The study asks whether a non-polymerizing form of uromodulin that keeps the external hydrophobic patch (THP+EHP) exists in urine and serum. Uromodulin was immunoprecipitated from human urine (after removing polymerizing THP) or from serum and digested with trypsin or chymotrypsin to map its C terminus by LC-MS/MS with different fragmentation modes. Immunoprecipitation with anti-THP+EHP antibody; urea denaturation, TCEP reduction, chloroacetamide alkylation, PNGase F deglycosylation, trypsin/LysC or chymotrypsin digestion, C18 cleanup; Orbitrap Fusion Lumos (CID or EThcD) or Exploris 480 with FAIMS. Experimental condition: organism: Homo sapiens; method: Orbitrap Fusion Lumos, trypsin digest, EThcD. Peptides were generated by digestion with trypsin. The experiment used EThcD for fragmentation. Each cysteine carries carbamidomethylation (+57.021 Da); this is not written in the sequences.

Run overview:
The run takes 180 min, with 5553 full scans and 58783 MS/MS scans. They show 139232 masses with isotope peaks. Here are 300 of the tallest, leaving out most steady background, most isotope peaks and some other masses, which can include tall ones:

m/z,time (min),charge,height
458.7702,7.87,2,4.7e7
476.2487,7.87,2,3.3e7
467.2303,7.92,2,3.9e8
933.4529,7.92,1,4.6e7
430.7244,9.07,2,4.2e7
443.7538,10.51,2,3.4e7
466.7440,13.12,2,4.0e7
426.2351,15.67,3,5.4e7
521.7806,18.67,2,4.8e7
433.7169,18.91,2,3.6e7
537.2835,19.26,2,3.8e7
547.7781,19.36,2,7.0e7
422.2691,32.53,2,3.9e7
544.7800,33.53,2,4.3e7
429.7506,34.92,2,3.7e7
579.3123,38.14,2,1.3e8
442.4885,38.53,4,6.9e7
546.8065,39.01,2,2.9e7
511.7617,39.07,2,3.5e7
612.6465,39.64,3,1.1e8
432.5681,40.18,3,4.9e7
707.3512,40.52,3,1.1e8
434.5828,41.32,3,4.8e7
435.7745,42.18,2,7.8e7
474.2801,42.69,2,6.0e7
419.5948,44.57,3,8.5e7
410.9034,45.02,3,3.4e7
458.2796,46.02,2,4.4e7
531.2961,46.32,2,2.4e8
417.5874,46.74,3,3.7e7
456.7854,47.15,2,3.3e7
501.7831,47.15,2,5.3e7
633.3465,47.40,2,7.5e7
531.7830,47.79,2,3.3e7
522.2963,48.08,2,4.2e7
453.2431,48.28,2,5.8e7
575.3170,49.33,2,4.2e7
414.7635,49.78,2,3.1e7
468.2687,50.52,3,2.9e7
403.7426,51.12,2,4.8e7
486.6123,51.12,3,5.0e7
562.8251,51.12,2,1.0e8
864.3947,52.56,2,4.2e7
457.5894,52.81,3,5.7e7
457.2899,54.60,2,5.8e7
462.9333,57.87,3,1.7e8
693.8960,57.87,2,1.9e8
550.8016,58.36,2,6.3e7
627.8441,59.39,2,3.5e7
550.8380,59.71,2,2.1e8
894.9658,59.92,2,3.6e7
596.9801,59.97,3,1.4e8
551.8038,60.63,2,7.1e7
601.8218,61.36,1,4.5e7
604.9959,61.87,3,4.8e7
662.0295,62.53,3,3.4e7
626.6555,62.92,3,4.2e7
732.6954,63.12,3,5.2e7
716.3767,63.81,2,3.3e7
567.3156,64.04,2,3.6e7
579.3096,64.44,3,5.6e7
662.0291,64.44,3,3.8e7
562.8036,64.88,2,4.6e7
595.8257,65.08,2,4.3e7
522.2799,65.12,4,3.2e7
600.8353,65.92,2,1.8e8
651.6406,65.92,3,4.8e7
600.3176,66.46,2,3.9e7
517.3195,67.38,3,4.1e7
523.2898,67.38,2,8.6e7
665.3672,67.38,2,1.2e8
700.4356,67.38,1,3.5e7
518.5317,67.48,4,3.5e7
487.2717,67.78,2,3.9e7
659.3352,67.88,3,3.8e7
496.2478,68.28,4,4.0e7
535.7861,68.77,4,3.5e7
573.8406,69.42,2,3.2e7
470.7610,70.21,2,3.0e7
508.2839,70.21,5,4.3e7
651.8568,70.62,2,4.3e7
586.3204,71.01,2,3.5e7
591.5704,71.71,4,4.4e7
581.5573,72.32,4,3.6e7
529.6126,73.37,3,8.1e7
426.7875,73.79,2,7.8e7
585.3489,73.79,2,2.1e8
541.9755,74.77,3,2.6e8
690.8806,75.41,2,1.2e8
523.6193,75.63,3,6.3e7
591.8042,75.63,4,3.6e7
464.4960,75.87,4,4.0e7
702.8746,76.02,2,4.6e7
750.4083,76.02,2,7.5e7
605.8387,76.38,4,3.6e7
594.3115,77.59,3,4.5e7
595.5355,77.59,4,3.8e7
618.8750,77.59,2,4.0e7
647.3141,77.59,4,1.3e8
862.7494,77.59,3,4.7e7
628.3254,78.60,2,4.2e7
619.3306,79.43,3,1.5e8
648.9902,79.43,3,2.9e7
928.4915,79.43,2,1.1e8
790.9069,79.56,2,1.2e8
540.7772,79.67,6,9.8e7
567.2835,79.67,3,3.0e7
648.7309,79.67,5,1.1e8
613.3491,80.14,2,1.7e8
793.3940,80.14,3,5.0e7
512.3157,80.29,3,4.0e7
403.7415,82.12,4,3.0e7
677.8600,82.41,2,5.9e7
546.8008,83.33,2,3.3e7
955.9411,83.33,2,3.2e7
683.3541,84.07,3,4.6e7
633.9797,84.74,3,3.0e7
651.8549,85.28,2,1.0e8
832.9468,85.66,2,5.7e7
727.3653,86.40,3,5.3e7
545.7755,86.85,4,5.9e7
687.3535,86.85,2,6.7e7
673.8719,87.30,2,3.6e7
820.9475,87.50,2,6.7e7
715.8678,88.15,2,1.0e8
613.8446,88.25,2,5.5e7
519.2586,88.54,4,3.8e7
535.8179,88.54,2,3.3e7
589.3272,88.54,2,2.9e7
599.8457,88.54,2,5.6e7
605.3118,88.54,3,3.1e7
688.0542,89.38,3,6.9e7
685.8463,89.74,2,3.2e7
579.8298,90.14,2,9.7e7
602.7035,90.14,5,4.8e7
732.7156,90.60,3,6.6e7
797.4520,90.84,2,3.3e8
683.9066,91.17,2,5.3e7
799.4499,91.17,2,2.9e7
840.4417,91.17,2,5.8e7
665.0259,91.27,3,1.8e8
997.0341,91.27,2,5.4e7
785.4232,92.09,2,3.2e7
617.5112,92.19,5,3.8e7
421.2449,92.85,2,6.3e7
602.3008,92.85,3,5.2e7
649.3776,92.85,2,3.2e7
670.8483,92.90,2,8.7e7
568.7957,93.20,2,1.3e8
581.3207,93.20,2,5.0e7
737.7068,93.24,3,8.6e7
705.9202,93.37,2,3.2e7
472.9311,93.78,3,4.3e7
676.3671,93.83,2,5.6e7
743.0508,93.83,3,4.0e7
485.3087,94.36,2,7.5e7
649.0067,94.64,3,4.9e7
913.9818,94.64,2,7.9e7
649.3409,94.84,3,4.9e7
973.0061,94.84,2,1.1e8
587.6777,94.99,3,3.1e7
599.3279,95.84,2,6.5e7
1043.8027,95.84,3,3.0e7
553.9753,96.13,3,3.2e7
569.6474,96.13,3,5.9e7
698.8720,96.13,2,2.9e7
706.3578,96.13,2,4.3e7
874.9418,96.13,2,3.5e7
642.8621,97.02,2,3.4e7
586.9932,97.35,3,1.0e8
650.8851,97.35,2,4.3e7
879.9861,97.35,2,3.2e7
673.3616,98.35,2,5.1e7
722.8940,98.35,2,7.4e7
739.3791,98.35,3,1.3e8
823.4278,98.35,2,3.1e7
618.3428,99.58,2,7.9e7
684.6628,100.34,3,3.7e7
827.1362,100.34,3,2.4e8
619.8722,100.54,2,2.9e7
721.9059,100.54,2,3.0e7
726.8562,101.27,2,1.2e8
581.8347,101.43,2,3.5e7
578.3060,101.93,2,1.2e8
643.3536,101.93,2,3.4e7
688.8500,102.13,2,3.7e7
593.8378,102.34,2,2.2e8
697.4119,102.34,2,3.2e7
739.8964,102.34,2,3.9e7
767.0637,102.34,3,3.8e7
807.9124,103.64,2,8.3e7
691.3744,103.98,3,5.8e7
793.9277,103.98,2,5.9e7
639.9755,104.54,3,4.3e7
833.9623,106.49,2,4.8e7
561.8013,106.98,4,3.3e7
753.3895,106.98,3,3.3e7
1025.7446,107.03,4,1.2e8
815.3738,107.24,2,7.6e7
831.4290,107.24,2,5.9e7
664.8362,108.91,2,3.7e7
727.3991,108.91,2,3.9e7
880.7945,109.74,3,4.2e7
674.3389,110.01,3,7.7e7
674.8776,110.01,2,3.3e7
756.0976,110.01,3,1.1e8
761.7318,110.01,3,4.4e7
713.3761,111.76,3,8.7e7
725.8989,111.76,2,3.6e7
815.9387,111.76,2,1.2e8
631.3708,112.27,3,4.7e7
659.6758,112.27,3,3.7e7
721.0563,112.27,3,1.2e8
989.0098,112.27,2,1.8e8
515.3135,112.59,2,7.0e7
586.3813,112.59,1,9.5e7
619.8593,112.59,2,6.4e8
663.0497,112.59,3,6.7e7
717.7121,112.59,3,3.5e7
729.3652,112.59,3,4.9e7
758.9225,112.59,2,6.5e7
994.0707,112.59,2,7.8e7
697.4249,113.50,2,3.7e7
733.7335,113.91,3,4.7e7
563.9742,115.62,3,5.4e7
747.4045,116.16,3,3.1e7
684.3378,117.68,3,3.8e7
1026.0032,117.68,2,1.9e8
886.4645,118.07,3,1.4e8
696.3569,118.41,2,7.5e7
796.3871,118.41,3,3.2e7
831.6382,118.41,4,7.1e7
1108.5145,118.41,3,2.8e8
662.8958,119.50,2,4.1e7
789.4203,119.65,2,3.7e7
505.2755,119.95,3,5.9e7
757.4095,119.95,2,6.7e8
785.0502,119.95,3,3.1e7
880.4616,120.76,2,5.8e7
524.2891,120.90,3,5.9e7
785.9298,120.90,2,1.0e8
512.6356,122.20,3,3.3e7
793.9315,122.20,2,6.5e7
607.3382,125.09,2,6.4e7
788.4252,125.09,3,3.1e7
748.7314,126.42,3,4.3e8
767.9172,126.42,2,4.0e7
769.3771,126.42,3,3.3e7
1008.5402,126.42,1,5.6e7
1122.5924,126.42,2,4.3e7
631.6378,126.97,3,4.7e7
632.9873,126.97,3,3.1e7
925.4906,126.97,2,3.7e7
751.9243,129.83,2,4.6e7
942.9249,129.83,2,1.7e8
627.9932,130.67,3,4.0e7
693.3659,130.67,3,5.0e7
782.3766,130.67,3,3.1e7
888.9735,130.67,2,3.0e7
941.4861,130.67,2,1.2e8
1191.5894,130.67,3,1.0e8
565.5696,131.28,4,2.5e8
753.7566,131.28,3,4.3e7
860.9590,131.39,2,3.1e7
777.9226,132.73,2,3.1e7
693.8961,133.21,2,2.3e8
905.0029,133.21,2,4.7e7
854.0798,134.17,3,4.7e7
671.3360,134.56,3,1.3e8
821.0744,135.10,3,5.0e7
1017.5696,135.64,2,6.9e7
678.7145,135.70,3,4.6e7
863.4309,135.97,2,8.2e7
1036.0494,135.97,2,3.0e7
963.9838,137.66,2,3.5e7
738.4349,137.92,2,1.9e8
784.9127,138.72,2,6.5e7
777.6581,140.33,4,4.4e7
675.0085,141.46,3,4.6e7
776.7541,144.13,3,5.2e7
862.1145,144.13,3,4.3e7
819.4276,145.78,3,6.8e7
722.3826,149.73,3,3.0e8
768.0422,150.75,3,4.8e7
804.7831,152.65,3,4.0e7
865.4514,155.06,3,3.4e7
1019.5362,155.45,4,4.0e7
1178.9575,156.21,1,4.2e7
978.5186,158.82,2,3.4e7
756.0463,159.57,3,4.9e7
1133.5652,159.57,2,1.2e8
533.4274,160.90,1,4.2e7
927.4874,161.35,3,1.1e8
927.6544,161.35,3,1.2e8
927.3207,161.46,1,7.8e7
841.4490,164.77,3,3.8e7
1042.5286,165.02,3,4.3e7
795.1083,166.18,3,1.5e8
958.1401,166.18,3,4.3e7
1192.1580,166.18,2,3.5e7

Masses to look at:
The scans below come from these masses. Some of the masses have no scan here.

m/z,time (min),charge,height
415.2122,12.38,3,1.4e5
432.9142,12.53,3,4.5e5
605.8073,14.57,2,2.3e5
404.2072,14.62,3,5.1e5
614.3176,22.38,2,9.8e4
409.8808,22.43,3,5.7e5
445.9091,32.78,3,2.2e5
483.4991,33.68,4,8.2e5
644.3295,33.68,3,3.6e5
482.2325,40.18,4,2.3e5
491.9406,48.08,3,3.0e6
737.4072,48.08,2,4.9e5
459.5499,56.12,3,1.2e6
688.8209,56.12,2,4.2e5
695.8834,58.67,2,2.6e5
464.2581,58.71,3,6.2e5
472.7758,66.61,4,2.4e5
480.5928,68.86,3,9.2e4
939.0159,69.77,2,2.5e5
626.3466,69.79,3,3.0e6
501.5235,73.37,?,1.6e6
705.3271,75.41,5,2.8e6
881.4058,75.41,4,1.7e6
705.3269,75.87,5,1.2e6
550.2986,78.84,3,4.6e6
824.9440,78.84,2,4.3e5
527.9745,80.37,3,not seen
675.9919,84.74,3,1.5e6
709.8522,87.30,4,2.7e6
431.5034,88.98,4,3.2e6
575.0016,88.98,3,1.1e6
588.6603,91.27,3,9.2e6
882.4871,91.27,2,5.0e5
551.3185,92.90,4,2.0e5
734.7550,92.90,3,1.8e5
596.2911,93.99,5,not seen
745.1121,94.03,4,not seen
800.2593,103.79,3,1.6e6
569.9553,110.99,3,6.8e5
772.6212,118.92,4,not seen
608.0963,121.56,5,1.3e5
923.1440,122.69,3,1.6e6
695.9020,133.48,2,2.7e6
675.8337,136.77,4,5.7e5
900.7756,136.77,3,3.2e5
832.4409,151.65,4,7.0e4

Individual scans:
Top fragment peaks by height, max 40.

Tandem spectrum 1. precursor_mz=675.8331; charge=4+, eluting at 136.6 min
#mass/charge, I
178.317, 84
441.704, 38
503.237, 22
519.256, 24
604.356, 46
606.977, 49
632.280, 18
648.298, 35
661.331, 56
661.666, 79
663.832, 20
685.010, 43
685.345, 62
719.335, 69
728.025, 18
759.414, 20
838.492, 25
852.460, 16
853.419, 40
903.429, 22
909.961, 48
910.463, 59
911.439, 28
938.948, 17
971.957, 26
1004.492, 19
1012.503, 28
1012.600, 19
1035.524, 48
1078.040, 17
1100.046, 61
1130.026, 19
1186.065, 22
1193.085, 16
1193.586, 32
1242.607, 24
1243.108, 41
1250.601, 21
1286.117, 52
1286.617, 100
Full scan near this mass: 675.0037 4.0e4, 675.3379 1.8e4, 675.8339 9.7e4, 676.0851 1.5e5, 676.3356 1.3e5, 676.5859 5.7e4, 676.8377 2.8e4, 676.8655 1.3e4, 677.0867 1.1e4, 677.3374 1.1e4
Marked peaks: 519.256: y4 | 648.298: y5 +E | 719.335: y6 +A | 441.704: y7++ +Y | 911.439: y16++ | 1130.026: y19++ +WNH | 503.237: z4 | 632.280: z5 +E | 903.429: z16++ | 971.957: z17++ +H | 1186.065: z20++ +KWN | 1242.607: z21++ +L | 853.419: b15++ | 909.961: b16++ +I | 606.977: b16+++ | 661.331: b17+++ +Y | 685.010: b18+++ +A | 728.025: b19+++ +E | 759.414: c6 | 663.832: c11++ | 1035.524: c18++ | 1100.046: c19++ +E | 1193.085: c20++ +W | 661.666: b17+++ 13C | 685.345: b18+++ 13C | 910.463: b16++ 13C | 1193.586: c20++ 13C | 1243.108: z21++ 13C
Call: EALKWNHGPFEIPADIYAEWDAK - good

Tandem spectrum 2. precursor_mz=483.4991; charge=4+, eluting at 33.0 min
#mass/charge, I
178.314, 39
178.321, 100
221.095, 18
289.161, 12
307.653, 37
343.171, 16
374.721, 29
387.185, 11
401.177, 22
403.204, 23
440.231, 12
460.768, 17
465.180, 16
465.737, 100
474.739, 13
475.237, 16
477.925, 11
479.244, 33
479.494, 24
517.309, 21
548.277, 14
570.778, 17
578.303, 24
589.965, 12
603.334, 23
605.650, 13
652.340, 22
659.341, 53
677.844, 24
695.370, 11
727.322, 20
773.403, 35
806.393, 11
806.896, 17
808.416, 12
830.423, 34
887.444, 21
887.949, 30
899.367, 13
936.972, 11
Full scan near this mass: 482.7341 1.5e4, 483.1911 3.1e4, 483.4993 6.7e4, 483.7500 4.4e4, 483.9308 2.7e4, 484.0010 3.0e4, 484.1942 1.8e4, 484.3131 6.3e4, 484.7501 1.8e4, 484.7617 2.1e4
Marked peaks: 289.161: y3 +GGR | 403.204: y4 +N | 307.653: y6++ +PN | 387.185: z4 | 727.322: z7 +EPN | 899.367: z9 +DG | 570.778: z11++ +KI | 677.844: z13++ +TI | 806.393: z15++ +QE | 589.965: z16+++ +R | 659.341: b11++ | 548.277: b14+++ +PNN | 578.303: c4 | 460.768: c7++ +TIK | 517.309: c8++ +I | 603.334: c10++ +DG | 477.925: c12+++ +EP | 773.403: c13++ +N | 830.423: c14++ +N | 887.444: c16++ +GG | 479.244: p-NH3++++ | 479.494: p-NH3++++ 13C | 806.896: z15++ 13C | 887.949: c16++ 13C
Call: FRQETIKIDGEPNNGGR - firm

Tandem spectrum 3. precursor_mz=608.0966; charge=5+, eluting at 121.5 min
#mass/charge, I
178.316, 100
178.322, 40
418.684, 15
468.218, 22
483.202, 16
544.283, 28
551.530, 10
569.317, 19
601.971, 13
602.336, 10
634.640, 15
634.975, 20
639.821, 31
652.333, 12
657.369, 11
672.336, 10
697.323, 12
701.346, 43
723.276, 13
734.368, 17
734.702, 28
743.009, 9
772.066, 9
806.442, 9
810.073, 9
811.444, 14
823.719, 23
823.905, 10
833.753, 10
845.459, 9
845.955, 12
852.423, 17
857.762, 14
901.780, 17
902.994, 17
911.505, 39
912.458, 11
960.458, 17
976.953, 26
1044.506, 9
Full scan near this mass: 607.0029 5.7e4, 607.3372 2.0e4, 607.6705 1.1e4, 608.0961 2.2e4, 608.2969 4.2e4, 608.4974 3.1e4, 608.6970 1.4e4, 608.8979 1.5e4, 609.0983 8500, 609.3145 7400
Marked peaks: 634.640: y15+++ | 672.336: y16+++ +L | 701.346: y17+++ +S | 734.368: y18+++ +V | 772.066: y19+++ +L | 857.762: y22+++ +GAE | 569.317: z5 | 811.444: z7 +LE | 852.423: z22+++ | 723.276: b7 | 483.202: c4 | 976.953: c17++ | 697.323: c18+++ +H | 743.009: c19+++ +H | 823.719: c21+++ +LE | 960.458: c25+++ | 634.975: y15+++ 13C | 734.702: y18+++ 13C
Call: TCGFGAELVSLVQEHCFHHLEAPIER - good

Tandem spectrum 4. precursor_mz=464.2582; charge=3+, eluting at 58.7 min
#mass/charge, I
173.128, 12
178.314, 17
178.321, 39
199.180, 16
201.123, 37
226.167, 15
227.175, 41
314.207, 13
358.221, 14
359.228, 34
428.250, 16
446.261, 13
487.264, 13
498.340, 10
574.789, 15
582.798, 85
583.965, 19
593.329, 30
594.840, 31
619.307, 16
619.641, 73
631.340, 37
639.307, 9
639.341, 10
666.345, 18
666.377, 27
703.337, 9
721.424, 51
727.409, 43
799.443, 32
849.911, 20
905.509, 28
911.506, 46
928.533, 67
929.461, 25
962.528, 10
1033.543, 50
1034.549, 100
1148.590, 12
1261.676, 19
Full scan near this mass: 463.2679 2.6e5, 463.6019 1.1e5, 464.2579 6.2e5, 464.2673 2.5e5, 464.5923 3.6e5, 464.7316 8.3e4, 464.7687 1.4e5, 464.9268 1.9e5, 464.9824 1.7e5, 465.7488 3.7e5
Marked peaks: 962.528: y8 | 582.798: y10++ +DS | 639.341: y11++ +L | 358.221: z3 +NLK | 487.264: z4 +E | 799.443: z7 +KSP | 1033.543: z9 +SF | 574.789: z10++ +D | 227.175: b2 +LL | 359.228: c3 +LLD | 446.261: c4 +S | 593.329: c5 +F | 721.424: c6 +K | 905.509: c8 +SP | 1034.549: c9 +E | 1148.590: c10 +N | 1261.676: c11 +L | 631.340: c11++ | 199.180: a2 | 314.207: a3
Call: LLDSFKSPENLK - firm

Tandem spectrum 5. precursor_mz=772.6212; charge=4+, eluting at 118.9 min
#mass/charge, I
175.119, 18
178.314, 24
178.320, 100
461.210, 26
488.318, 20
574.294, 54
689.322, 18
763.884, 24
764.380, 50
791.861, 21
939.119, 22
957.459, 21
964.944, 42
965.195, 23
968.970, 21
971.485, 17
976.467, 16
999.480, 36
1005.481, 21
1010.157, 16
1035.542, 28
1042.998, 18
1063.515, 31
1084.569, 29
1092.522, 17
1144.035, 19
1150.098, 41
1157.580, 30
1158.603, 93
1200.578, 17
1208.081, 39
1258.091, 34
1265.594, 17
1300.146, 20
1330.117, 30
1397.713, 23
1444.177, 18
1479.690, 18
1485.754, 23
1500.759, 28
Marked peaks: 939.119: y26+++ | 791.861: z15++ | 1200.578: z22++ | 1258.091: z23++ +D | 976.467: z28+++ | 1005.481: z29+++ +S | 574.294: c7 | 689.322: c8 +D | 1063.515: c11 +FLN | 999.480: c20++ | 1042.998: c21++ +S | 1144.035: c23++ +AM | 1208.081: c24++ +K | 1265.594: c25++ +D | 1444.177: c28++ +EDI | 1479.690: c29++ +A | 1092.522: z10+H
Call: GSGAGVQDFLNKTVDFAASDSAMKDEDIAK - firm

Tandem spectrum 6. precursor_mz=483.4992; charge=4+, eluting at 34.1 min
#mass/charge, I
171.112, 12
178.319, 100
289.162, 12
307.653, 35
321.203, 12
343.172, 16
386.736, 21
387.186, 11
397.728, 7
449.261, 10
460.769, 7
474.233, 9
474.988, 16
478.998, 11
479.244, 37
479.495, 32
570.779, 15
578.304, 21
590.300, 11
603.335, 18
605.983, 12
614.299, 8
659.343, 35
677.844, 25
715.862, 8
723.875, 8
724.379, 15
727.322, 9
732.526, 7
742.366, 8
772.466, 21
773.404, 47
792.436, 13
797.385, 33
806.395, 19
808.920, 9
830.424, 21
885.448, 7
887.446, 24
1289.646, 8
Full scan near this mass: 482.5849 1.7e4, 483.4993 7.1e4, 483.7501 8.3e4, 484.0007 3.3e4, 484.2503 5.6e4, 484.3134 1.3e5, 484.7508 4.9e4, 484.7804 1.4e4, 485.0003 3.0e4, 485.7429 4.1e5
Same precursor as scan 2. The peaks in common include that scan's c16++, y3, y6++, z4, z7, z11++, z13++ and z15++.
Marked peaks: 289.162: y3 +GGR | 614.299: y6 +PNN | 307.653: y6++ | 387.186: z4 | 727.322: z7 +EPN | 570.779: z11++ | 677.844: z13++ +TI | 742.366: z14++ +E | 806.395: z15++ +Q | 659.343: b11++ | 321.203: c2 +FR | 449.261: c3 +Q | 578.304: c4 +E | 792.436: c6 +TI | 460.769: c7++ +K | 603.335: c10++ +IDG | 773.404: c13++ +EPN | 830.424: c14++ +N | 887.446: c16++ +GG | 478.998: p-H2O++++ | 479.244: p-NH3++++ | 479.495: p-NH3++++ 13C
Call: FRQETIKIDGEPNNGGR - firm

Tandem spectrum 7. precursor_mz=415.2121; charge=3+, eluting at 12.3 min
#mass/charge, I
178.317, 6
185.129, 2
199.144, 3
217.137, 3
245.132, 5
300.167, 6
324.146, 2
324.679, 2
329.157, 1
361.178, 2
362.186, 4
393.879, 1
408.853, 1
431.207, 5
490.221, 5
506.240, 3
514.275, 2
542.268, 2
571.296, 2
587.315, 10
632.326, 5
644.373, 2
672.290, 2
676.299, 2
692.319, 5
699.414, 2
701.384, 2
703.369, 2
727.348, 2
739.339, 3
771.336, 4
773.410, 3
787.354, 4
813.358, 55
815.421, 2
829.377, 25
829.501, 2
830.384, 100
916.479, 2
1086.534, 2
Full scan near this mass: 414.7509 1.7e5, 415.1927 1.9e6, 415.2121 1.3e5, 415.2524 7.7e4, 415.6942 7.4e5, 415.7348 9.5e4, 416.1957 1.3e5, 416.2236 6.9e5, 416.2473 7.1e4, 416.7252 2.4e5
Marked peaks: 324.679: y6++ | 632.326: z6 | 703.369: z7 +A | 916.479: z9 +VN | 329.157: c3 +SSH | 542.268: c5 +VN | 727.348: c8 +AGG | 1086.534: c11 +M[Oxidation]VL | 393.879: p-CH4SO+++
Call: SSHVNAGGM[Oxidation]VLR - good

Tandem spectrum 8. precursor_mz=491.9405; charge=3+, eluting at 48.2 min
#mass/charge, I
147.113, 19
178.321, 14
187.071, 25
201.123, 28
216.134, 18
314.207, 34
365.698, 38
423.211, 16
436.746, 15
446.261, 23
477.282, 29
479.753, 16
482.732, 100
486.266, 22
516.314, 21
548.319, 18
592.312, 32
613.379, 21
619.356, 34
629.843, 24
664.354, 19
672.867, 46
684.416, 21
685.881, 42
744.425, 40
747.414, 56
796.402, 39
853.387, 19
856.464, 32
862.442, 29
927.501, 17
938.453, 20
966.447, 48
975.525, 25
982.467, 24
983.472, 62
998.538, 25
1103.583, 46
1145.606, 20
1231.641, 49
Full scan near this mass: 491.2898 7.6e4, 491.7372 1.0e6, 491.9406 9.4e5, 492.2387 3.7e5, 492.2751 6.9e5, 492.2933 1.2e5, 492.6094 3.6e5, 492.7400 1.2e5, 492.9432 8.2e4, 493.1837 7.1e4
Marked peaks: 147.113: y1 +K | 516.314: y4 +QQL | 744.425: y6 +DL | 436.746: y7++ +Q | 629.843: y11++ | 613.379: z5 | 856.464: z7 +QD | 927.501: z8 +A | 998.538: z9 +A | 1145.606: z10 +F | 685.881: z12++ +KP | 216.134: b2 +SK | 365.698: b7++ | 423.211: b8++ +D | 479.753: b9++ +L | 664.354: b12++ +QQL | 477.282: c4 | 548.319: c5 +A | 619.356: c6 +A | 747.414: c7 +Q | 862.442: c8 +D | 975.525: c9 +L | 1103.583: c10 +Q | 1231.641: c11 +Q | 672.867: c12++ +L | 486.266: p-NH3+++
Call: SKPFAAQDLQQLK - firm

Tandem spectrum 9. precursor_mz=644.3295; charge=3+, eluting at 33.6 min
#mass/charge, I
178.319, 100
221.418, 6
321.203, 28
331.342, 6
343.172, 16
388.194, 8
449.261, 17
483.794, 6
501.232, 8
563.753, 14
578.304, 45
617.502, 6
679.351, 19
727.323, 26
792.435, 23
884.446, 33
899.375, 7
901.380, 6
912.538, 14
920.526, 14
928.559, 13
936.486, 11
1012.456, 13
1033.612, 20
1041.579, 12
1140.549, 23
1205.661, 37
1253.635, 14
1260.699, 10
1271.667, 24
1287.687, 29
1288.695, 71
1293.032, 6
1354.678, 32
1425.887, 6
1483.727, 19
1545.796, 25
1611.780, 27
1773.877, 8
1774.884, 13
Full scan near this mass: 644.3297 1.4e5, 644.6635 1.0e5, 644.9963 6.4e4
Same neutral mass as scan 2, in a different charge state. Recurring here: that scan's c4, z7 and z9.
Marked peaks: 501.232: z5 | 727.323: z7 +EP | 899.375: z9 +DG | 1012.456: z10 +I | 1140.549: z11 +K | 1253.635: z12 +I | 1354.678: z13 +T | 1483.727: z14 +E | 1611.780: z15 +Q | 884.446: z16++ +R | 321.203: c2 +FR | 449.261: c3 +Q | 578.304: c4 +E | 679.351: c5 +T | 792.435: c6 +I | 920.526: c7 +K | 1033.612: c8 +I | 1205.661: c10 +DG | 1545.796: c13 +EPN | 1773.877: c16 +NGG | 388.194: z4+H | 1774.884: c16 13C
Call: FRQETIKIDGEPNNGGR - firm

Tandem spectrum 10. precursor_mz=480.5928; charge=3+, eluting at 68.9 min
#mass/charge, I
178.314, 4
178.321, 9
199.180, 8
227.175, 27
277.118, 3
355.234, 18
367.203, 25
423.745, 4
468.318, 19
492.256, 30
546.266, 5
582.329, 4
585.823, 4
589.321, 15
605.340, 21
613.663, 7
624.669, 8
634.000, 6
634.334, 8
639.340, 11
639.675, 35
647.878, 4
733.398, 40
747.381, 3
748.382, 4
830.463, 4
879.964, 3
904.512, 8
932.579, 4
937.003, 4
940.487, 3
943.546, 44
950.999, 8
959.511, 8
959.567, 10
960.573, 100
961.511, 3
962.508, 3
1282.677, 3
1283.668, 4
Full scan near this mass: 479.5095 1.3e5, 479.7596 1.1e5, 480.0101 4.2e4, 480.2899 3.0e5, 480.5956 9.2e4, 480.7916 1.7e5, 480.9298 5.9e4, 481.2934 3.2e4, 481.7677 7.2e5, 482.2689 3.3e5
Marked peaks: 582.329: y11++ | 277.118: b2 +FE | 940.487: c8 | 1282.677: c12 | 904.512: y9-NH3
Call: FELEHPGIAGTLR - good
Probably co-isolated: LLQLPGYR (2+, m/z 480.29): 227.175: b2 | 355.234: b3 | 468.318: b4 | 492.256: y4 | 605.340: y5 | 733.398: y6

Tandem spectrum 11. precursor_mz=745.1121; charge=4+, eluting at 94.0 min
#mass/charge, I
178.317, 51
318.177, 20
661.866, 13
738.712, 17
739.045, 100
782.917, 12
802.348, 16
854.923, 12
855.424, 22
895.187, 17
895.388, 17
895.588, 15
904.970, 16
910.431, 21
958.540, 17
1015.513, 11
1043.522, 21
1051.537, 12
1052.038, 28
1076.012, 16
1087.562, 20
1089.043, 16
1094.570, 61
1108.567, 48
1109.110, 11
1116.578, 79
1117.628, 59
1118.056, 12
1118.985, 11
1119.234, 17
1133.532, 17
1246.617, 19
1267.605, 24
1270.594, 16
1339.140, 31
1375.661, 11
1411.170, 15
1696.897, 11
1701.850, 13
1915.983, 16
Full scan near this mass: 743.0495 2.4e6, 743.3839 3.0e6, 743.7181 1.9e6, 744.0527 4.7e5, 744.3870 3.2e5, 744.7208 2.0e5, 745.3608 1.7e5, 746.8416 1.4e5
Marked peaks: 855.424: y25+++ | 854.923: z17++ | 1015.513: z20++ +AIH | 1089.043: z21++ +F | 1339.140: z26++ | 802.348: c7 | 1133.532: c10 +FAI | 1270.594: c11 +H | 910.431: c17++ | 1076.012: c20++ +VTM
Call: FHEAQDGFAIHGINHAGVTMDVPAMVGR - good

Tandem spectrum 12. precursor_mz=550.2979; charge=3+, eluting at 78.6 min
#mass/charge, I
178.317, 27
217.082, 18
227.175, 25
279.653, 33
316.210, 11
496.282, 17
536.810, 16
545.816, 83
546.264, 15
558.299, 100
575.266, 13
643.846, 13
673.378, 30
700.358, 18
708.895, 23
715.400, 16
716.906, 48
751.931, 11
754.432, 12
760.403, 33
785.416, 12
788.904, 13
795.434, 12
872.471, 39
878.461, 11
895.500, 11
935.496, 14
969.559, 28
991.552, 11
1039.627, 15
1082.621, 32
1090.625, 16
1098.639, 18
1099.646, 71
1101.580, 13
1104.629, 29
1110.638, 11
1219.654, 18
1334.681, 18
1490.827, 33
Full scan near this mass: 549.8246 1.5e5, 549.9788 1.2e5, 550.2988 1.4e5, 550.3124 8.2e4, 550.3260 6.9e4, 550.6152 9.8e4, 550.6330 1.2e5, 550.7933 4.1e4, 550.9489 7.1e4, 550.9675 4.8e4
Marked peaks: 716.906: y13++ | 316.210: z3 +KGK | 546.264: z5 +DD | 935.496: z8 +YII | 673.378: z12++ | 708.895: z13++ +A | 217.082: b2 +SE | 715.400: c7 | 878.461: c8 +Y | 991.552: c9 +I | 1104.629: c10 +I | 1219.654: c11 +D | 1334.681: c12 +D | 760.403: c14++ +KG
Call: SEALPVTYIIDDKGK - firm

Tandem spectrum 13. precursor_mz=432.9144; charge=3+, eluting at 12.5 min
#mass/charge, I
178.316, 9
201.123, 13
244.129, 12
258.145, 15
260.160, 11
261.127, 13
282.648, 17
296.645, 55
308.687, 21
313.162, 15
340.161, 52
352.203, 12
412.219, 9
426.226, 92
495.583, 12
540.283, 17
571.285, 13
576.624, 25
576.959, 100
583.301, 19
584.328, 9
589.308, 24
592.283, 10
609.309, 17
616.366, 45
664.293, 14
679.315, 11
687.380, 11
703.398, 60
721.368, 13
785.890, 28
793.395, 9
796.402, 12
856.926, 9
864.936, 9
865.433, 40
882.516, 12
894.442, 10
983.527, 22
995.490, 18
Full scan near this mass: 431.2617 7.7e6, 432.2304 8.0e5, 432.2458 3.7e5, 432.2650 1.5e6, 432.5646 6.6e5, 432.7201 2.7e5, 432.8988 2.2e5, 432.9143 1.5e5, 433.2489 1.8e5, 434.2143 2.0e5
Marked peaks: 882.516: c8 | 584.328: c11++ +DGI
Call: RIPGPSEKDGIK - tentative

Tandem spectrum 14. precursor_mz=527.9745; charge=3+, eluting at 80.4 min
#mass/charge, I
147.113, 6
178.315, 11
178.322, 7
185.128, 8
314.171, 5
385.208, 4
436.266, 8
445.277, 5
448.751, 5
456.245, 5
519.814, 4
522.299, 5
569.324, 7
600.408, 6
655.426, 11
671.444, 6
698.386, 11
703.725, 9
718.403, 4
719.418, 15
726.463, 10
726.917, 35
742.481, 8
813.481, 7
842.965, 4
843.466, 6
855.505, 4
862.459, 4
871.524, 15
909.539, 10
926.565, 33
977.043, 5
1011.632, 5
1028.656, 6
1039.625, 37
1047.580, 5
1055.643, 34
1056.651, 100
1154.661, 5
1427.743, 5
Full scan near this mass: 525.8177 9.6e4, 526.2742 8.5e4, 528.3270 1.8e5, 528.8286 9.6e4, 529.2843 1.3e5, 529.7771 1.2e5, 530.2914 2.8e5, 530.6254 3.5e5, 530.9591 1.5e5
Marked peaks: 147.113: y1 +K | 445.277: y4 +AVQ | 719.418: z13++ | 448.751: b8++ | 569.324: b10++ +QL | 718.403: b13++ +AVQ | 1154.661: c10 | 726.917: c13++ +AVQ | 926.565: z9+H | 522.299: p-NH3+++
Call: QRLDQALAQLAVQK - good
Probably co-isolated: LAEAALNLIK (2+, m/z 528.33): 185.128: b2 | 314.171: b3 | 385.208: b4 | 456.245: b5 | 600.408: y5 | 671.444: y6 | 742.481: y7 | 871.524: y8 | 909.539: b9

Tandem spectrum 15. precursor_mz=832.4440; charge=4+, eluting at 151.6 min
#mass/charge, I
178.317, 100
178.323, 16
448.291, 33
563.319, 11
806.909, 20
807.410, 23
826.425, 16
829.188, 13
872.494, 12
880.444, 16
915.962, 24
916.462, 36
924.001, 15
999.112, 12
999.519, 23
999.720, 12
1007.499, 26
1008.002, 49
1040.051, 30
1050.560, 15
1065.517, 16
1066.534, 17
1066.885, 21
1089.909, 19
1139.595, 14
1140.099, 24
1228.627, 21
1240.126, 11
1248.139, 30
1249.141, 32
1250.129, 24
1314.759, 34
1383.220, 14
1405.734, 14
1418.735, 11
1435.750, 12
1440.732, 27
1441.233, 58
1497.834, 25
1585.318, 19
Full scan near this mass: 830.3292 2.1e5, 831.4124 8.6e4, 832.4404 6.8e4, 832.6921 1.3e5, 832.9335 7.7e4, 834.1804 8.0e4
Marked peaks: 872.494: z8 | 1497.834: z14 | 1040.051: z19++ | 1139.595: z21++ +AQ | 1383.220: z25++ | 1440.732: z26++ +D | 448.291: c4 | 563.319: c5 +D | 1050.560: c9 | 806.909: c14++ | 880.444: c15++ +F | 915.962: c16++ +A | 1008.002: c18++ +SP | 1065.517: c19++ +D | 1228.627: c22++ +KVV | 1435.750: c26++ | 1585.318: c29++ +EGI | 1314.759: z12+H | 1418.735: b26-NH3++ | 807.410: c14++ 13C | 916.462: c16++ 13C | 1140.099: z21++ 13C | 1441.233: z26++ 13C
Call: LGIFDQPVYAQHPEFASPDKVVTIVTEGIR - good

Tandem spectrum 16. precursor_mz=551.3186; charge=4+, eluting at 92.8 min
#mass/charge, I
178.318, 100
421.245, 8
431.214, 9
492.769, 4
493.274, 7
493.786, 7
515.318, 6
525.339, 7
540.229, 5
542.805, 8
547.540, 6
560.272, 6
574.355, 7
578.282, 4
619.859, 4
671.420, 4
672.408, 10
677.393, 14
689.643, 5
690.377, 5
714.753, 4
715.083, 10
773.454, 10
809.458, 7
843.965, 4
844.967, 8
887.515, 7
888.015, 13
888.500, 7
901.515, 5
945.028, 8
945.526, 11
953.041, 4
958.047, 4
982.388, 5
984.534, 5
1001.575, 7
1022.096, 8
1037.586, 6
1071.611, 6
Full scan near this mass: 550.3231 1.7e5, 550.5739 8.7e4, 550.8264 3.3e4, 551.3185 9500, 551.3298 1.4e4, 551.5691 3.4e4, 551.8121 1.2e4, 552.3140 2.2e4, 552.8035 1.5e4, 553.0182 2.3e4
Marked peaks: 809.458: z16++ | 901.515: z18++ +LA | 515.318: c5 | 887.515: c18++ | 945.028: c19++ +D | 1001.575: c20++ +L | 984.534: b20-NH3++ | 888.015: c18++ 13C | 945.526: c19++ 13C
Call: SPVTLALGHDIGGKPVITDLAK - good

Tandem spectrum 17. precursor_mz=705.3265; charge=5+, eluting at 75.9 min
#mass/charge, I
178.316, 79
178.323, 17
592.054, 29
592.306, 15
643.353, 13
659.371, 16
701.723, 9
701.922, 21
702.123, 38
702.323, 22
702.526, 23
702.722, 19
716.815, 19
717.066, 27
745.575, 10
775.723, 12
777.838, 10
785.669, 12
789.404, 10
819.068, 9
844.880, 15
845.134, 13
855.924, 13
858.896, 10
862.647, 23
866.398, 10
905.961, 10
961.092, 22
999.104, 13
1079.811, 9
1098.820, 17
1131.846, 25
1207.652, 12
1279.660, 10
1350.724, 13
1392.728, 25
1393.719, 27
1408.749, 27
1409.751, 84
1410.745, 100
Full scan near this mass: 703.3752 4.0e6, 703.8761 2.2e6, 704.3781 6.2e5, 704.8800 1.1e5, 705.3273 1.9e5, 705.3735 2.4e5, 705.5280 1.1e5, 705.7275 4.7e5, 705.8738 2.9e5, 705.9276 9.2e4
Marked peaks: 659.371: y6 | 643.353: z6 | 855.924: z16++ | 961.092: c26+++ | 999.104: c27+++ +N | 1079.811: c29+++ +EI | 1098.820: c30+++ +G | 1131.846: c31+++ +V | 701.723: p-H2O^5 | 701.922: p-NH3^5 | 702.123: p-NH3^5 13C | 702.323: p-NH3^5 13C2 | 702.526: p-NH3^5 13C3
Call: TSMCNALEEM[Oxidation]GQTVEVHHHEVATAGQNEIGVK - speculative; TSM[Oxidation]CNALEEMGQTVEVHHHEVATAGQNEIGVK - speculative

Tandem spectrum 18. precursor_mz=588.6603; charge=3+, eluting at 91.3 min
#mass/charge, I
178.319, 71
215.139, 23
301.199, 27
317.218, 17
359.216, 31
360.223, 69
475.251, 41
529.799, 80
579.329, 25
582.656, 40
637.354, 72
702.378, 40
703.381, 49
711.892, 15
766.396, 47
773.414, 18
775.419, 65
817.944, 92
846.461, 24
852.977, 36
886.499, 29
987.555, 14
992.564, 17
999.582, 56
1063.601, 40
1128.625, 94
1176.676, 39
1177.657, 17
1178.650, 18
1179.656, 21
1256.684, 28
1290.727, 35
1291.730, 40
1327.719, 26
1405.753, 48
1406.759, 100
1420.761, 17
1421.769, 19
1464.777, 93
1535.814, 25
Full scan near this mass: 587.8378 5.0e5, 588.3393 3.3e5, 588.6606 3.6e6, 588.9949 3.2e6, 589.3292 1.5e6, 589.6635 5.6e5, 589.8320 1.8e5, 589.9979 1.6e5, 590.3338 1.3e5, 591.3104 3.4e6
Marked peaks: 317.218: y3 +AVK | 1421.769: y13 | 775.419: y14++ +Q | 301.199: z3 +AVK | 637.354: z6 +QAH | 766.396: z7 +E | 992.564: z9 +LI | 1063.601: z10 +A | 1290.727: z12 +LN | 1405.753: z13 +D | 703.381: z13++ | 215.139: b2 +LT | 360.223: c3 +LTQ | 475.251: c4 +D | 702.378: c6 +LN | 773.414: c7 +A | 886.499: c8 +L | 999.582: c9 +I | 1128.625: c10 +E | 1256.684: c11 +Q | 1327.719: c12 +A | 1464.777: c13 +H | 1535.814: c14 +A | 817.944: c15++ +V | 1178.650: z11+H | 1291.730: z12+H | 1406.759: z13+H | 359.216: c3-H | 582.656: p-H2O+++ | 1179.656: z11+H 13C
Call: LTQDLNALIEQAHAVK - firm

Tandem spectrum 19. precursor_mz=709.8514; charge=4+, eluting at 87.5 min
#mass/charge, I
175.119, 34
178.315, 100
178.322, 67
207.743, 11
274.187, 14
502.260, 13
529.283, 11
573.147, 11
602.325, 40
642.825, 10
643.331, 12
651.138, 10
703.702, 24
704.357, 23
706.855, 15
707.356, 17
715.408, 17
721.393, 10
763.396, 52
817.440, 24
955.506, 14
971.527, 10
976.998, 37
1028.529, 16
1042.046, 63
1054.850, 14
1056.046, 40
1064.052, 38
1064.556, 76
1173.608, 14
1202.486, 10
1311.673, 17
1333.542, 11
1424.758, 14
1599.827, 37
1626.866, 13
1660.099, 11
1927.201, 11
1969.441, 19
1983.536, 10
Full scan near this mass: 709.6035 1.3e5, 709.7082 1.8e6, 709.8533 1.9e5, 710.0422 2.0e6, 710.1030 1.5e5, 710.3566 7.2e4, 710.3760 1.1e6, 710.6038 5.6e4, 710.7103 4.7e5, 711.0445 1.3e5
Marked peaks: none made
Call: unknown

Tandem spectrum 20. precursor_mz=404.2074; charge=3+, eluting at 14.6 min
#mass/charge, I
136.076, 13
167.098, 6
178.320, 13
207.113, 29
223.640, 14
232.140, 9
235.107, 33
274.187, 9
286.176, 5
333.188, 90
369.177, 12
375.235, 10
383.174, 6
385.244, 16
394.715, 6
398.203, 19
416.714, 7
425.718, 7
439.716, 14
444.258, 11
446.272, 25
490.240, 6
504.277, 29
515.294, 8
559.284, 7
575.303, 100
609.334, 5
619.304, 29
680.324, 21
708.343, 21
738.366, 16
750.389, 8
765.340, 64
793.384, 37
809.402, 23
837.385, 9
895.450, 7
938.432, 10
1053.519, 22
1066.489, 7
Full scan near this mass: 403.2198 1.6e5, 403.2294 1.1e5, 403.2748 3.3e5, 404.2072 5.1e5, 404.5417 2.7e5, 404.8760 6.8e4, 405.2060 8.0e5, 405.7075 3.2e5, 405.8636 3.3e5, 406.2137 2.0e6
Marked peaks: 232.140: y2 +GR | 333.188: y3 +T | 167.098: y3++ | 446.272: y4 +I | 223.640: y4++ | 609.334: y5 +Y | 708.343: z6 | 837.385: z7 +E | 938.432: z8 +T | 1066.489: z9 +Q | 765.340: b6 | 383.174: b6++ | 439.716: b7++ +I | 490.240: b8++ +T | 274.187: c2 +KQ | 375.235: c3 +T | 504.277: c4 +E | 619.304: c5 +D | 895.450: c7 +YI | 1053.519: c9 +TG | 398.203: p-H2O+++ | 136.076: imm. Y
Call: KQTEDYITGR - firm

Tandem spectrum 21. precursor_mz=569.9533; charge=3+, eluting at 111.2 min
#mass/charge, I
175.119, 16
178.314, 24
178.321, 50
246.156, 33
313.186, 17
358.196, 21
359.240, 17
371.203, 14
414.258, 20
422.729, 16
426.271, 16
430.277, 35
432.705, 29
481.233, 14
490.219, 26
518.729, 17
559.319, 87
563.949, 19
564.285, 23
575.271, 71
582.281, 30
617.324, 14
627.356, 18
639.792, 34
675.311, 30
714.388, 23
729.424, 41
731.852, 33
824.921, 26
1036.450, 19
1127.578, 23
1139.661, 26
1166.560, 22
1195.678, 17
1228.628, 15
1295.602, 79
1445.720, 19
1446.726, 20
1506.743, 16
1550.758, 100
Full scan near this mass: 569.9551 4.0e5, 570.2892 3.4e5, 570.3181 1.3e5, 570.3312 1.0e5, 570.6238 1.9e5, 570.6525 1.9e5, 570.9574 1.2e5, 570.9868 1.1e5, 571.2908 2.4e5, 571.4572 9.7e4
Marked peaks: 175.119: y1 +R | 246.156: y2 +A | 359.240: y3 +L | 430.277: y4 +A | 559.319: y5 +E | 729.424: y7 +GI | 422.729: y8++ +D | 414.258: z4 | 1127.578: z11 | 1228.628: z12 +T | 432.705: b7++ | 490.219: b8++ +D | 1036.450: b9 +G | 518.729: b9++ | 575.271: b10++ +I | 639.792: b11++ +E | 675.311: b12++ +A | 731.852: b13++ +L | 481.233: c3 +RCF | 582.281: c4 +T | 1166.560: c10 | 1295.602: c11 +E | 1550.758: c14 +ALA | 563.949: p-H2O+++ | 564.285: p-H2O+++ 13C
Call: RCFTDIADGIEALAR - firm

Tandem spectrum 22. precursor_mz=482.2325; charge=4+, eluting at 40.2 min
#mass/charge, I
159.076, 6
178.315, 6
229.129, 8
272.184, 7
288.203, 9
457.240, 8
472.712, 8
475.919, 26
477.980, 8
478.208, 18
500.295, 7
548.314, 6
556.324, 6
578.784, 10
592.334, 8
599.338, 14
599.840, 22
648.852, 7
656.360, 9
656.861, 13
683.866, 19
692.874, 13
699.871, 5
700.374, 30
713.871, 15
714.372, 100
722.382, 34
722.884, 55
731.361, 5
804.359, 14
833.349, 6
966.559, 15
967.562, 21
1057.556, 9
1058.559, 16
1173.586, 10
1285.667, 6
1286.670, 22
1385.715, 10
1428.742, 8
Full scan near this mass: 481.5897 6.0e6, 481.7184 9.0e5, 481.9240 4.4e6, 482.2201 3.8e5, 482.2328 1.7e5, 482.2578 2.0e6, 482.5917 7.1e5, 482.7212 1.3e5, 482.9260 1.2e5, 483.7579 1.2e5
Marked peaks: 477.980: p-NH3++++
Call: ELGDGEEGHNEIEELKK - tentative

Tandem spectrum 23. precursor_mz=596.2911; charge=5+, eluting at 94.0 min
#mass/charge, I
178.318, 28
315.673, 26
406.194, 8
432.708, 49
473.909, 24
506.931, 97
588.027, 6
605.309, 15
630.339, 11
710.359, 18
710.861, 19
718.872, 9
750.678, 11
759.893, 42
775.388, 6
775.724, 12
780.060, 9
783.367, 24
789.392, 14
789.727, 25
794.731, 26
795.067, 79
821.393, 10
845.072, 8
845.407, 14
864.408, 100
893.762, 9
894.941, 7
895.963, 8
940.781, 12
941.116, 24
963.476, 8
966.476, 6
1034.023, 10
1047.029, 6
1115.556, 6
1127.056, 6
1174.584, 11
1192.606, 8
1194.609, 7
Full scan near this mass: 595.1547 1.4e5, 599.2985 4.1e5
Marked peaks: 630.339: y6 | 315.673: y6++ | 783.367: b22+++ | 821.393: c23+++ | 845.072: c24+++ +A | 940.781: c27+++ +MVG | 864.408: b16-H2O++ | 845.407: c24+++ 13C | 941.116: c27+++ 13C
Call: FHEAQDGFAIHGINHAGVTMDVPAMVGR - tentative

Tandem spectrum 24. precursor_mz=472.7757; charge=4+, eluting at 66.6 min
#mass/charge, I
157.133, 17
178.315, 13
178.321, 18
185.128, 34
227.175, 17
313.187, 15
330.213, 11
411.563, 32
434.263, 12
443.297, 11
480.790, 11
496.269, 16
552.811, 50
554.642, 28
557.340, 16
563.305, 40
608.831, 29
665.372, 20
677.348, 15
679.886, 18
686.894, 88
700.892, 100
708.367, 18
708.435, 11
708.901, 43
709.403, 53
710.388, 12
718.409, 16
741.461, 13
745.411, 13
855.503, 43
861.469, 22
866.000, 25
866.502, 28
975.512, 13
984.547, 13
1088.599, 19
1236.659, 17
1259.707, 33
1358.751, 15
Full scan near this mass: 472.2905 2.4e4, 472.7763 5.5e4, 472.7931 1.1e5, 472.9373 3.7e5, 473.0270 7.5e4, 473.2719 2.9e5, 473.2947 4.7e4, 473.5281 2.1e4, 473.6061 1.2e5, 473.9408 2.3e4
Marked peaks: 480.790: y8++ | 554.642: y15+++ | 227.175: b2 +LI | 1236.659: c12 | 745.411: c14++ +RP | 866.000: c16++ +LK | 866.502: c16++ 13C
Call: LIAVGYDPVYGARPLKR - good

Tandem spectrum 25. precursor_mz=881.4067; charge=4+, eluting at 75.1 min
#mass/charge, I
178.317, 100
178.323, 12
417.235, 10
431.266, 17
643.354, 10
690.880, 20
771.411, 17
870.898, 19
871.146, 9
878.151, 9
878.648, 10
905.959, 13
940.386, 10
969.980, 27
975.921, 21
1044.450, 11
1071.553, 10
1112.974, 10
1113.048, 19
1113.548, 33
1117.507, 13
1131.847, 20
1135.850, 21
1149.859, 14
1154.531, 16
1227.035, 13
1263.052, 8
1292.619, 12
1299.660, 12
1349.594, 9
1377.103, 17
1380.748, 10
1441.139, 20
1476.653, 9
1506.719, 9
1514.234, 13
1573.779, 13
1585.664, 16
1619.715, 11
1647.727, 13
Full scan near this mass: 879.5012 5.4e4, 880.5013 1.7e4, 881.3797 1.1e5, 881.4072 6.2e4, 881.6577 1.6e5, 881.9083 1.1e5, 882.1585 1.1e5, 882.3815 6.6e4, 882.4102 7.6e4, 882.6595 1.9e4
Marked peaks: 1514.234: y28++ | 643.354: z6 | 771.411: z7 +Q | 1071.553: z11 | 1299.660: z13 +EV | 1573.779: z15 +HH | 969.980: z18++ +EVH | 1292.619: z24++ | 1135.850: z31+++ | 940.386: c8 | 1585.664: c14 | 975.921: c17++ +EVH | 1044.450: c18++ +H | 1112.974: c19++ +H | 1227.035: c21++ +EV | 1377.103: c25++ | 1441.139: c26++ +Q | 1647.727: c30++ | 1131.847: c31+++ +V
Call: TSM[Oxidation]CNALEEMGQTVEVHHHEVATAGQNEIGVK - good

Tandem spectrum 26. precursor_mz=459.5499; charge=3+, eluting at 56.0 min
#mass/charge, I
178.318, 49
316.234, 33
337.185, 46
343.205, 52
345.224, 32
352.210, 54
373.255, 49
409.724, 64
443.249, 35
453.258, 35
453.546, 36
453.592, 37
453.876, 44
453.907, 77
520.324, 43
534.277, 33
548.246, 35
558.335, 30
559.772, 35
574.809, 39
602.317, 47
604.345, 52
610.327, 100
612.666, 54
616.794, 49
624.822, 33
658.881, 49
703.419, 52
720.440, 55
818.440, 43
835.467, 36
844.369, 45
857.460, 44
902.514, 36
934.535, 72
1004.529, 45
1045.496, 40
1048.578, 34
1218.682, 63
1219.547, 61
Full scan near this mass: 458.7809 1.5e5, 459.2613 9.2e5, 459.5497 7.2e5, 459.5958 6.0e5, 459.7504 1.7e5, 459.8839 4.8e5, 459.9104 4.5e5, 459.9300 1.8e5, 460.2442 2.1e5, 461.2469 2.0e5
Marked peaks: 559.772: y9++ | 616.794: y10++ +N | 534.277: z4 | 1045.496: z8 | 844.369: c8 | 1219.547: c11 +LFD | 453.546: p-H2O+++ | 453.876: p-NH3+++
Call: SGNGSTWHLFDR - good

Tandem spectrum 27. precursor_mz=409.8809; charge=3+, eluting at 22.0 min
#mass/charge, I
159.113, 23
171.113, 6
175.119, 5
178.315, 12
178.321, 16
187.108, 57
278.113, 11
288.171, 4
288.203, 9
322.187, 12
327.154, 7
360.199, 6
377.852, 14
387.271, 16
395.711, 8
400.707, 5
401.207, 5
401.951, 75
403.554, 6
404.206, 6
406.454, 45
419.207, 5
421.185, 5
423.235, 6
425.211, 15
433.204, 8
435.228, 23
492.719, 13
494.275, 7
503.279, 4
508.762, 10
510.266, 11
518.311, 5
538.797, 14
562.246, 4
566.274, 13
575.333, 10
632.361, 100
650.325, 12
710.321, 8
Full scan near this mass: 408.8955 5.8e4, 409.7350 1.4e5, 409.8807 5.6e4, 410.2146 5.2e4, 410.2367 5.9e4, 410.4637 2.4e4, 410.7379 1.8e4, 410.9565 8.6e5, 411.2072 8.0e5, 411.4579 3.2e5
Marked peaks: 175.119: y1 +R | 288.203: y2 +L | 387.271: y3 +V | 518.311: y4 +M | 575.333: y5 +G | 288.171: y5++ | 632.361: y6 +G | 327.154: b7++ | 710.321: b8 +G | 421.185: b9++ +M | 400.707: y8-NH3++ | 404.206: p-NH3+++ | 401.207: y8-NH3++ 13C
Call: SSHVNAGGMVLR - firm

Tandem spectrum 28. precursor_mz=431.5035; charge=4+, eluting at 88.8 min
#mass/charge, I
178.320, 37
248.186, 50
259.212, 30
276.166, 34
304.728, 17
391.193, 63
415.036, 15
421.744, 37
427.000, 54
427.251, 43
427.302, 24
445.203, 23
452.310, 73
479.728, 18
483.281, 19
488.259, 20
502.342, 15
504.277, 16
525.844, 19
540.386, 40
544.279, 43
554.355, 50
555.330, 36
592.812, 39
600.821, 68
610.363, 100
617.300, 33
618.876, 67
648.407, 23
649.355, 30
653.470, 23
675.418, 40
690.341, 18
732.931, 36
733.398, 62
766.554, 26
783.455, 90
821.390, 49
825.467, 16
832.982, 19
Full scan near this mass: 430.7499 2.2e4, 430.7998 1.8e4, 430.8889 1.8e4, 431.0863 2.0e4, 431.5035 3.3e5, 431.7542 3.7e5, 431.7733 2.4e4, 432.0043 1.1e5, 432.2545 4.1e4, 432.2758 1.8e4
Marked peaks: 276.166: y2 +TR | 391.193: y3 +D | 504.277: y4 +L | 690.341: y6 +GE | 544.279: y9++ +LHF | 600.821: y10++ +L | 488.259: z4 | 617.300: z5 +E | 821.390: z7 +FG | 479.728: z8++ +H | 592.812: z10++ +LL | 649.355: z11++ +I | 733.398: z13++ +AP | 610.363: b11++ | 483.281: b13+++ +LD | 259.212: c2 +IK | 427.302: c4 +AP | 540.386: c5 +I | 653.470: c6 +L | 766.554: c7 +L | 452.310: c8++ +H | 525.844: c9++ +F | 554.355: c10++ +G | 618.876: c11++ +E | 675.418: c12++ +L | 732.931: c13++ +D | 783.455: c14++ +T | 427.000: p-H2O++++ | 427.251: p-NH3++++
Call: IKAPILLHFGELDTR - firm

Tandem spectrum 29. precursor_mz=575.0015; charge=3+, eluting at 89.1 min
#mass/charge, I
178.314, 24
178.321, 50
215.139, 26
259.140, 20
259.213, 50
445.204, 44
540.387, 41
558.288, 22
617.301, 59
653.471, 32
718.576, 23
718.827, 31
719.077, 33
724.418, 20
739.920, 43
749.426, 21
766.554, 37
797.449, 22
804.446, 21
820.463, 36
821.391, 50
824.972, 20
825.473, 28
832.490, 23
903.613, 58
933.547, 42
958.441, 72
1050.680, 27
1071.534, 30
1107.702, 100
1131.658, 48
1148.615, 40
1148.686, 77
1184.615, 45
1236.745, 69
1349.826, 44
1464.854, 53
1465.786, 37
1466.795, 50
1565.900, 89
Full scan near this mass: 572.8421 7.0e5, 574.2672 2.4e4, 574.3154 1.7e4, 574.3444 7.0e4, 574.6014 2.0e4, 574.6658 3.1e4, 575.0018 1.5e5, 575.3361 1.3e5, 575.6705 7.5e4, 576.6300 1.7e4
Same neutral mass as scan 28, at another charge and at about the same time. Recurring here: scan 28's c2, c5, c6, c7, z5 and z7.
Marked peaks: 617.301: z5 | 821.391: z7 +FG | 958.441: z8 +H | 1071.534: z9 +L | 1184.615: z10 +L | 1465.786: z13 +API | 797.449: z14++ +K | 724.418: b13++ | 259.213: c2 +IK | 540.387: c5 +API | 653.471: c6 +L | 766.554: c7 +L | 903.613: c8 +H | 1050.680: c9 +F | 1107.702: c10 +G | 1236.745: c11 +E | 1349.826: c12 +L | 1464.854: c13 +D | 1565.900: c14 +T | 259.140: y2-NH3 | 1466.795: z13+H
Call: IKAPILLHFGELDTR - firm

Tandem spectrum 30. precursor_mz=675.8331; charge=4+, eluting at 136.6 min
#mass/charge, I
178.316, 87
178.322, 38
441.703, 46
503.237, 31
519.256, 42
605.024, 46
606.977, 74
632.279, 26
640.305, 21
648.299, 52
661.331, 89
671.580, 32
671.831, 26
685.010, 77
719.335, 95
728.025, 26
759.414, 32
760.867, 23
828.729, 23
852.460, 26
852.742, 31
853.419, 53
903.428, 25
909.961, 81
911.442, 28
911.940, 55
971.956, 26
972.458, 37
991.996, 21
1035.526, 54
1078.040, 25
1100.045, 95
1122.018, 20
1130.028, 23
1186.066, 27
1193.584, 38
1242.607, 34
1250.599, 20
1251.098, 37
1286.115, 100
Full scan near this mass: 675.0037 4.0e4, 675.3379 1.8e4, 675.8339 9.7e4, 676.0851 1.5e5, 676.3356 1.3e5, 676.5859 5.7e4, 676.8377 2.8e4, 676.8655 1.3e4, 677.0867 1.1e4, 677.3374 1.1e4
The same precursor as scan 1 and at about the same time. Shared peaks include that scan's y16++, y19++, z4, z5, z16++, z17++, z20++ and z21++.
Marked peaks: 519.256: y4 | 648.299: y5 +E | 719.335: y6 +A | 441.703: y7++ +Y | 760.867: y13++ | 911.442: y16++ +GPF | 1130.028: y19++ +WNH | 503.237: z4 | 632.279: z5 +E | 903.428: z16++ | 971.956: z17++ +H | 1122.018: z19++ +WN | 1186.066: z20++ +K | 1242.607: z21++ +L | 853.419: b15++ | 909.961: b16++ +I | 606.977: b16+++ | 661.331: b17+++ +Y | 685.010: b18+++ +A | 728.025: b19+++ +E | 759.414: c6 | 1035.526: c18++ | 1100.045: c19++ +E | 671.580: p-NH3++++ | 671.831: p-NH3++++ 13C | 911.940: y16++ 13C | 972.458: z17++ 13C
Call: EALKWNHGPFEIPADIYAEWDAK - good

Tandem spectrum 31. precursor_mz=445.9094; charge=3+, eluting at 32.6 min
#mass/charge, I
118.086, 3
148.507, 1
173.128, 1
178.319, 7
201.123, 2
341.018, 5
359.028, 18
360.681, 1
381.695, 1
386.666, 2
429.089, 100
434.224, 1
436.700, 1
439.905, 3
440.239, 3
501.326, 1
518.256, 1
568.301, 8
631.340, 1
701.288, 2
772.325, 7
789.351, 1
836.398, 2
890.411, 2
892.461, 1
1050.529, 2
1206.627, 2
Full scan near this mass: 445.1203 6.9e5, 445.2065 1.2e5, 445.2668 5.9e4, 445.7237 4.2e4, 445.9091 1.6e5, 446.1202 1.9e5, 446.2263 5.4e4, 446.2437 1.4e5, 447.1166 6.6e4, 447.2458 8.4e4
Marked peaks: 568.301: y10++ | 501.326: z4 | 201.123: b2 +SL | 434.224: c4 | 836.398: c8 | 1050.529: c10 +LT | 1206.627: c11 +R | 173.128: a2 | 439.905: p-H2O+++ | 440.239: p-H2O+++ 13C
Call: SLTDSSVELTRK - good

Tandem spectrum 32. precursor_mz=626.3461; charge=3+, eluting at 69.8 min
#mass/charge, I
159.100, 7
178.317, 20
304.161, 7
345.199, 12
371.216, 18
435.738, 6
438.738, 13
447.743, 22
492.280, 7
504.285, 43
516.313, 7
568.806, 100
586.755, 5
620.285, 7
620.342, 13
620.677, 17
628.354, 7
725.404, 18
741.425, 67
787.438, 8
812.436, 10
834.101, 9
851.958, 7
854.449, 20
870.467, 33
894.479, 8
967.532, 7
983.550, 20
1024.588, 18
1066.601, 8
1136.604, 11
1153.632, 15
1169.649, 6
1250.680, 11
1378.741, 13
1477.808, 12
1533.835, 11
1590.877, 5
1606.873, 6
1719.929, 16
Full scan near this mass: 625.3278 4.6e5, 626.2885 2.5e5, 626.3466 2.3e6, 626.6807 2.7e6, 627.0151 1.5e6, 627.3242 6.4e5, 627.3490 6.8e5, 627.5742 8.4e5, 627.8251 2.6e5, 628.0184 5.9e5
Marked peaks: 304.161: y2 +ER | 516.313: y4 +VL | 741.425: y6 +PQ | 371.216: y6++ | 870.467: y7 +E | 435.738: y7++ | 983.550: y8 +L | 492.280: y8++ | 1169.649: y10 +SV | 1606.873: y15 | 159.100: z1 +R | 628.354: z5 | 854.449: z7 +EP | 967.532: z8 +L | 1066.601: z9 +V | 1533.835: z14 | 894.479: b10 | 447.743: b10++ | 504.285: b11++ +L | 1136.604: b12 +E | 568.806: b12++ | 787.438: b16++ | 851.958: b17++ +E | 345.199: c4 | 725.404: c8 | 812.436: c9 +S | 1024.588: c11 +VL | 1153.632: c12 +E | 1250.680: c13 +P | 1378.741: c14 +Q | 1477.808: c15 +V | 1719.929: c17 +LE | 438.738: b10-H2O++ | 620.342: p-H2O+++ | 620.677: p-H2O+++ 13C
Call: RGGGVPPSSVLEPQVLER - firm

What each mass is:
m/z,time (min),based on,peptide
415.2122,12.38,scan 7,SSHVNAGGM[Oxidation]VLR
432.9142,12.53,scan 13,RIPGPSEKDGIK (uncertain)
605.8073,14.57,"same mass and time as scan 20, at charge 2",KQTEDYITGR
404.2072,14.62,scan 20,KQTEDYITGR
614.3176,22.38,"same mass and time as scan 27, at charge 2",SSHVNAGGMVLR
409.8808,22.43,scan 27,SSHVNAGGMVLR
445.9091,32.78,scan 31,SLTDSSVELTRK
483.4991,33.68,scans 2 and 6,FRQETIKIDGEPNNGGR
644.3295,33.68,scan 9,FRQETIKIDGEPNNGGR
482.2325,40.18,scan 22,ELGDGEEGHNEIEELKK (uncertain)
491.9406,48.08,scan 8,SKPFAAQDLQQLK
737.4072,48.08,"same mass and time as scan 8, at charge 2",SKPFAAQDLQQLK
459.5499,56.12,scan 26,SGNGSTWHLFDR
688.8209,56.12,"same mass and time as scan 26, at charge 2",SGNGSTWHLFDR
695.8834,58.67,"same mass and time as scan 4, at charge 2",LLDSFKSPENLK
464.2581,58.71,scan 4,LLDSFKSPENLK
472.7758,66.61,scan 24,LIAVGYDPVYGARPLKR
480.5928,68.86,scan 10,FELEHPGIAGTLR
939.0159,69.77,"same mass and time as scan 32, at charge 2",RGGGVPPSSVLEPQVLER
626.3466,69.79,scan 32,RGGGVPPSSVLEPQVLER
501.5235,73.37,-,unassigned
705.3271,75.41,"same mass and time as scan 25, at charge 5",TSM[Oxidation]CNALEEMGQTVEVHHHEVATAGQNEIGVK
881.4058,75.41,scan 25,TSM[Oxidation]CNALEEMGQTVEVHHHEVATAGQNEIGVK
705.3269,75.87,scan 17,TSMCNALEEM[Oxidation]GQTVEVHHHEVATAGQNEIGVK (only a guess)
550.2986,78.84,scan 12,SEALPVTYIIDDKGK
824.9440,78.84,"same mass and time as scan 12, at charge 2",SEALPVTYIIDDKGK
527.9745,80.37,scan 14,QRLDQALAQLAVQK
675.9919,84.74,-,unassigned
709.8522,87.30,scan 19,unassigned
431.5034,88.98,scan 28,IKAPILLHFGELDTR
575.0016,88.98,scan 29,IKAPILLHFGELDTR
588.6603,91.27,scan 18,LTQDLNALIEQAHAVK
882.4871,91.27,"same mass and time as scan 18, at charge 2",LTQDLNALIEQAHAVK
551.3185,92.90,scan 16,SPVTLALGHDIGGKPVITDLAK
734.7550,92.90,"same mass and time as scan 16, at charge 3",SPVTLALGHDIGGKPVITDLAK
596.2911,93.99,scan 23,FHEAQDGFAIHGINHAGVTMDVPAMVGR (uncertain)
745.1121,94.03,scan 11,FHEAQDGFAIHGINHAGVTMDVPAMVGR
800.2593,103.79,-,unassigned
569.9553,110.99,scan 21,RCFTDIADGIEALAR
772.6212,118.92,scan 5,GSGAGVQDFLNKTVDFAASDSAMKDEDIAK
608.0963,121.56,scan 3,TCGFGAELVSLVQEHCFHHLEAPIER
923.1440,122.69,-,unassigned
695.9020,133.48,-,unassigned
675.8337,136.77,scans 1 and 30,EALKWNHGPFEIPADIYAEWDAK
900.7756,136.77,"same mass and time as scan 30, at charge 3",EALKWNHGPFEIPADIYAEWDAK
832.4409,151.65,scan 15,LGIFDQPVYAQHPEFASPDKVVTIVTEGIR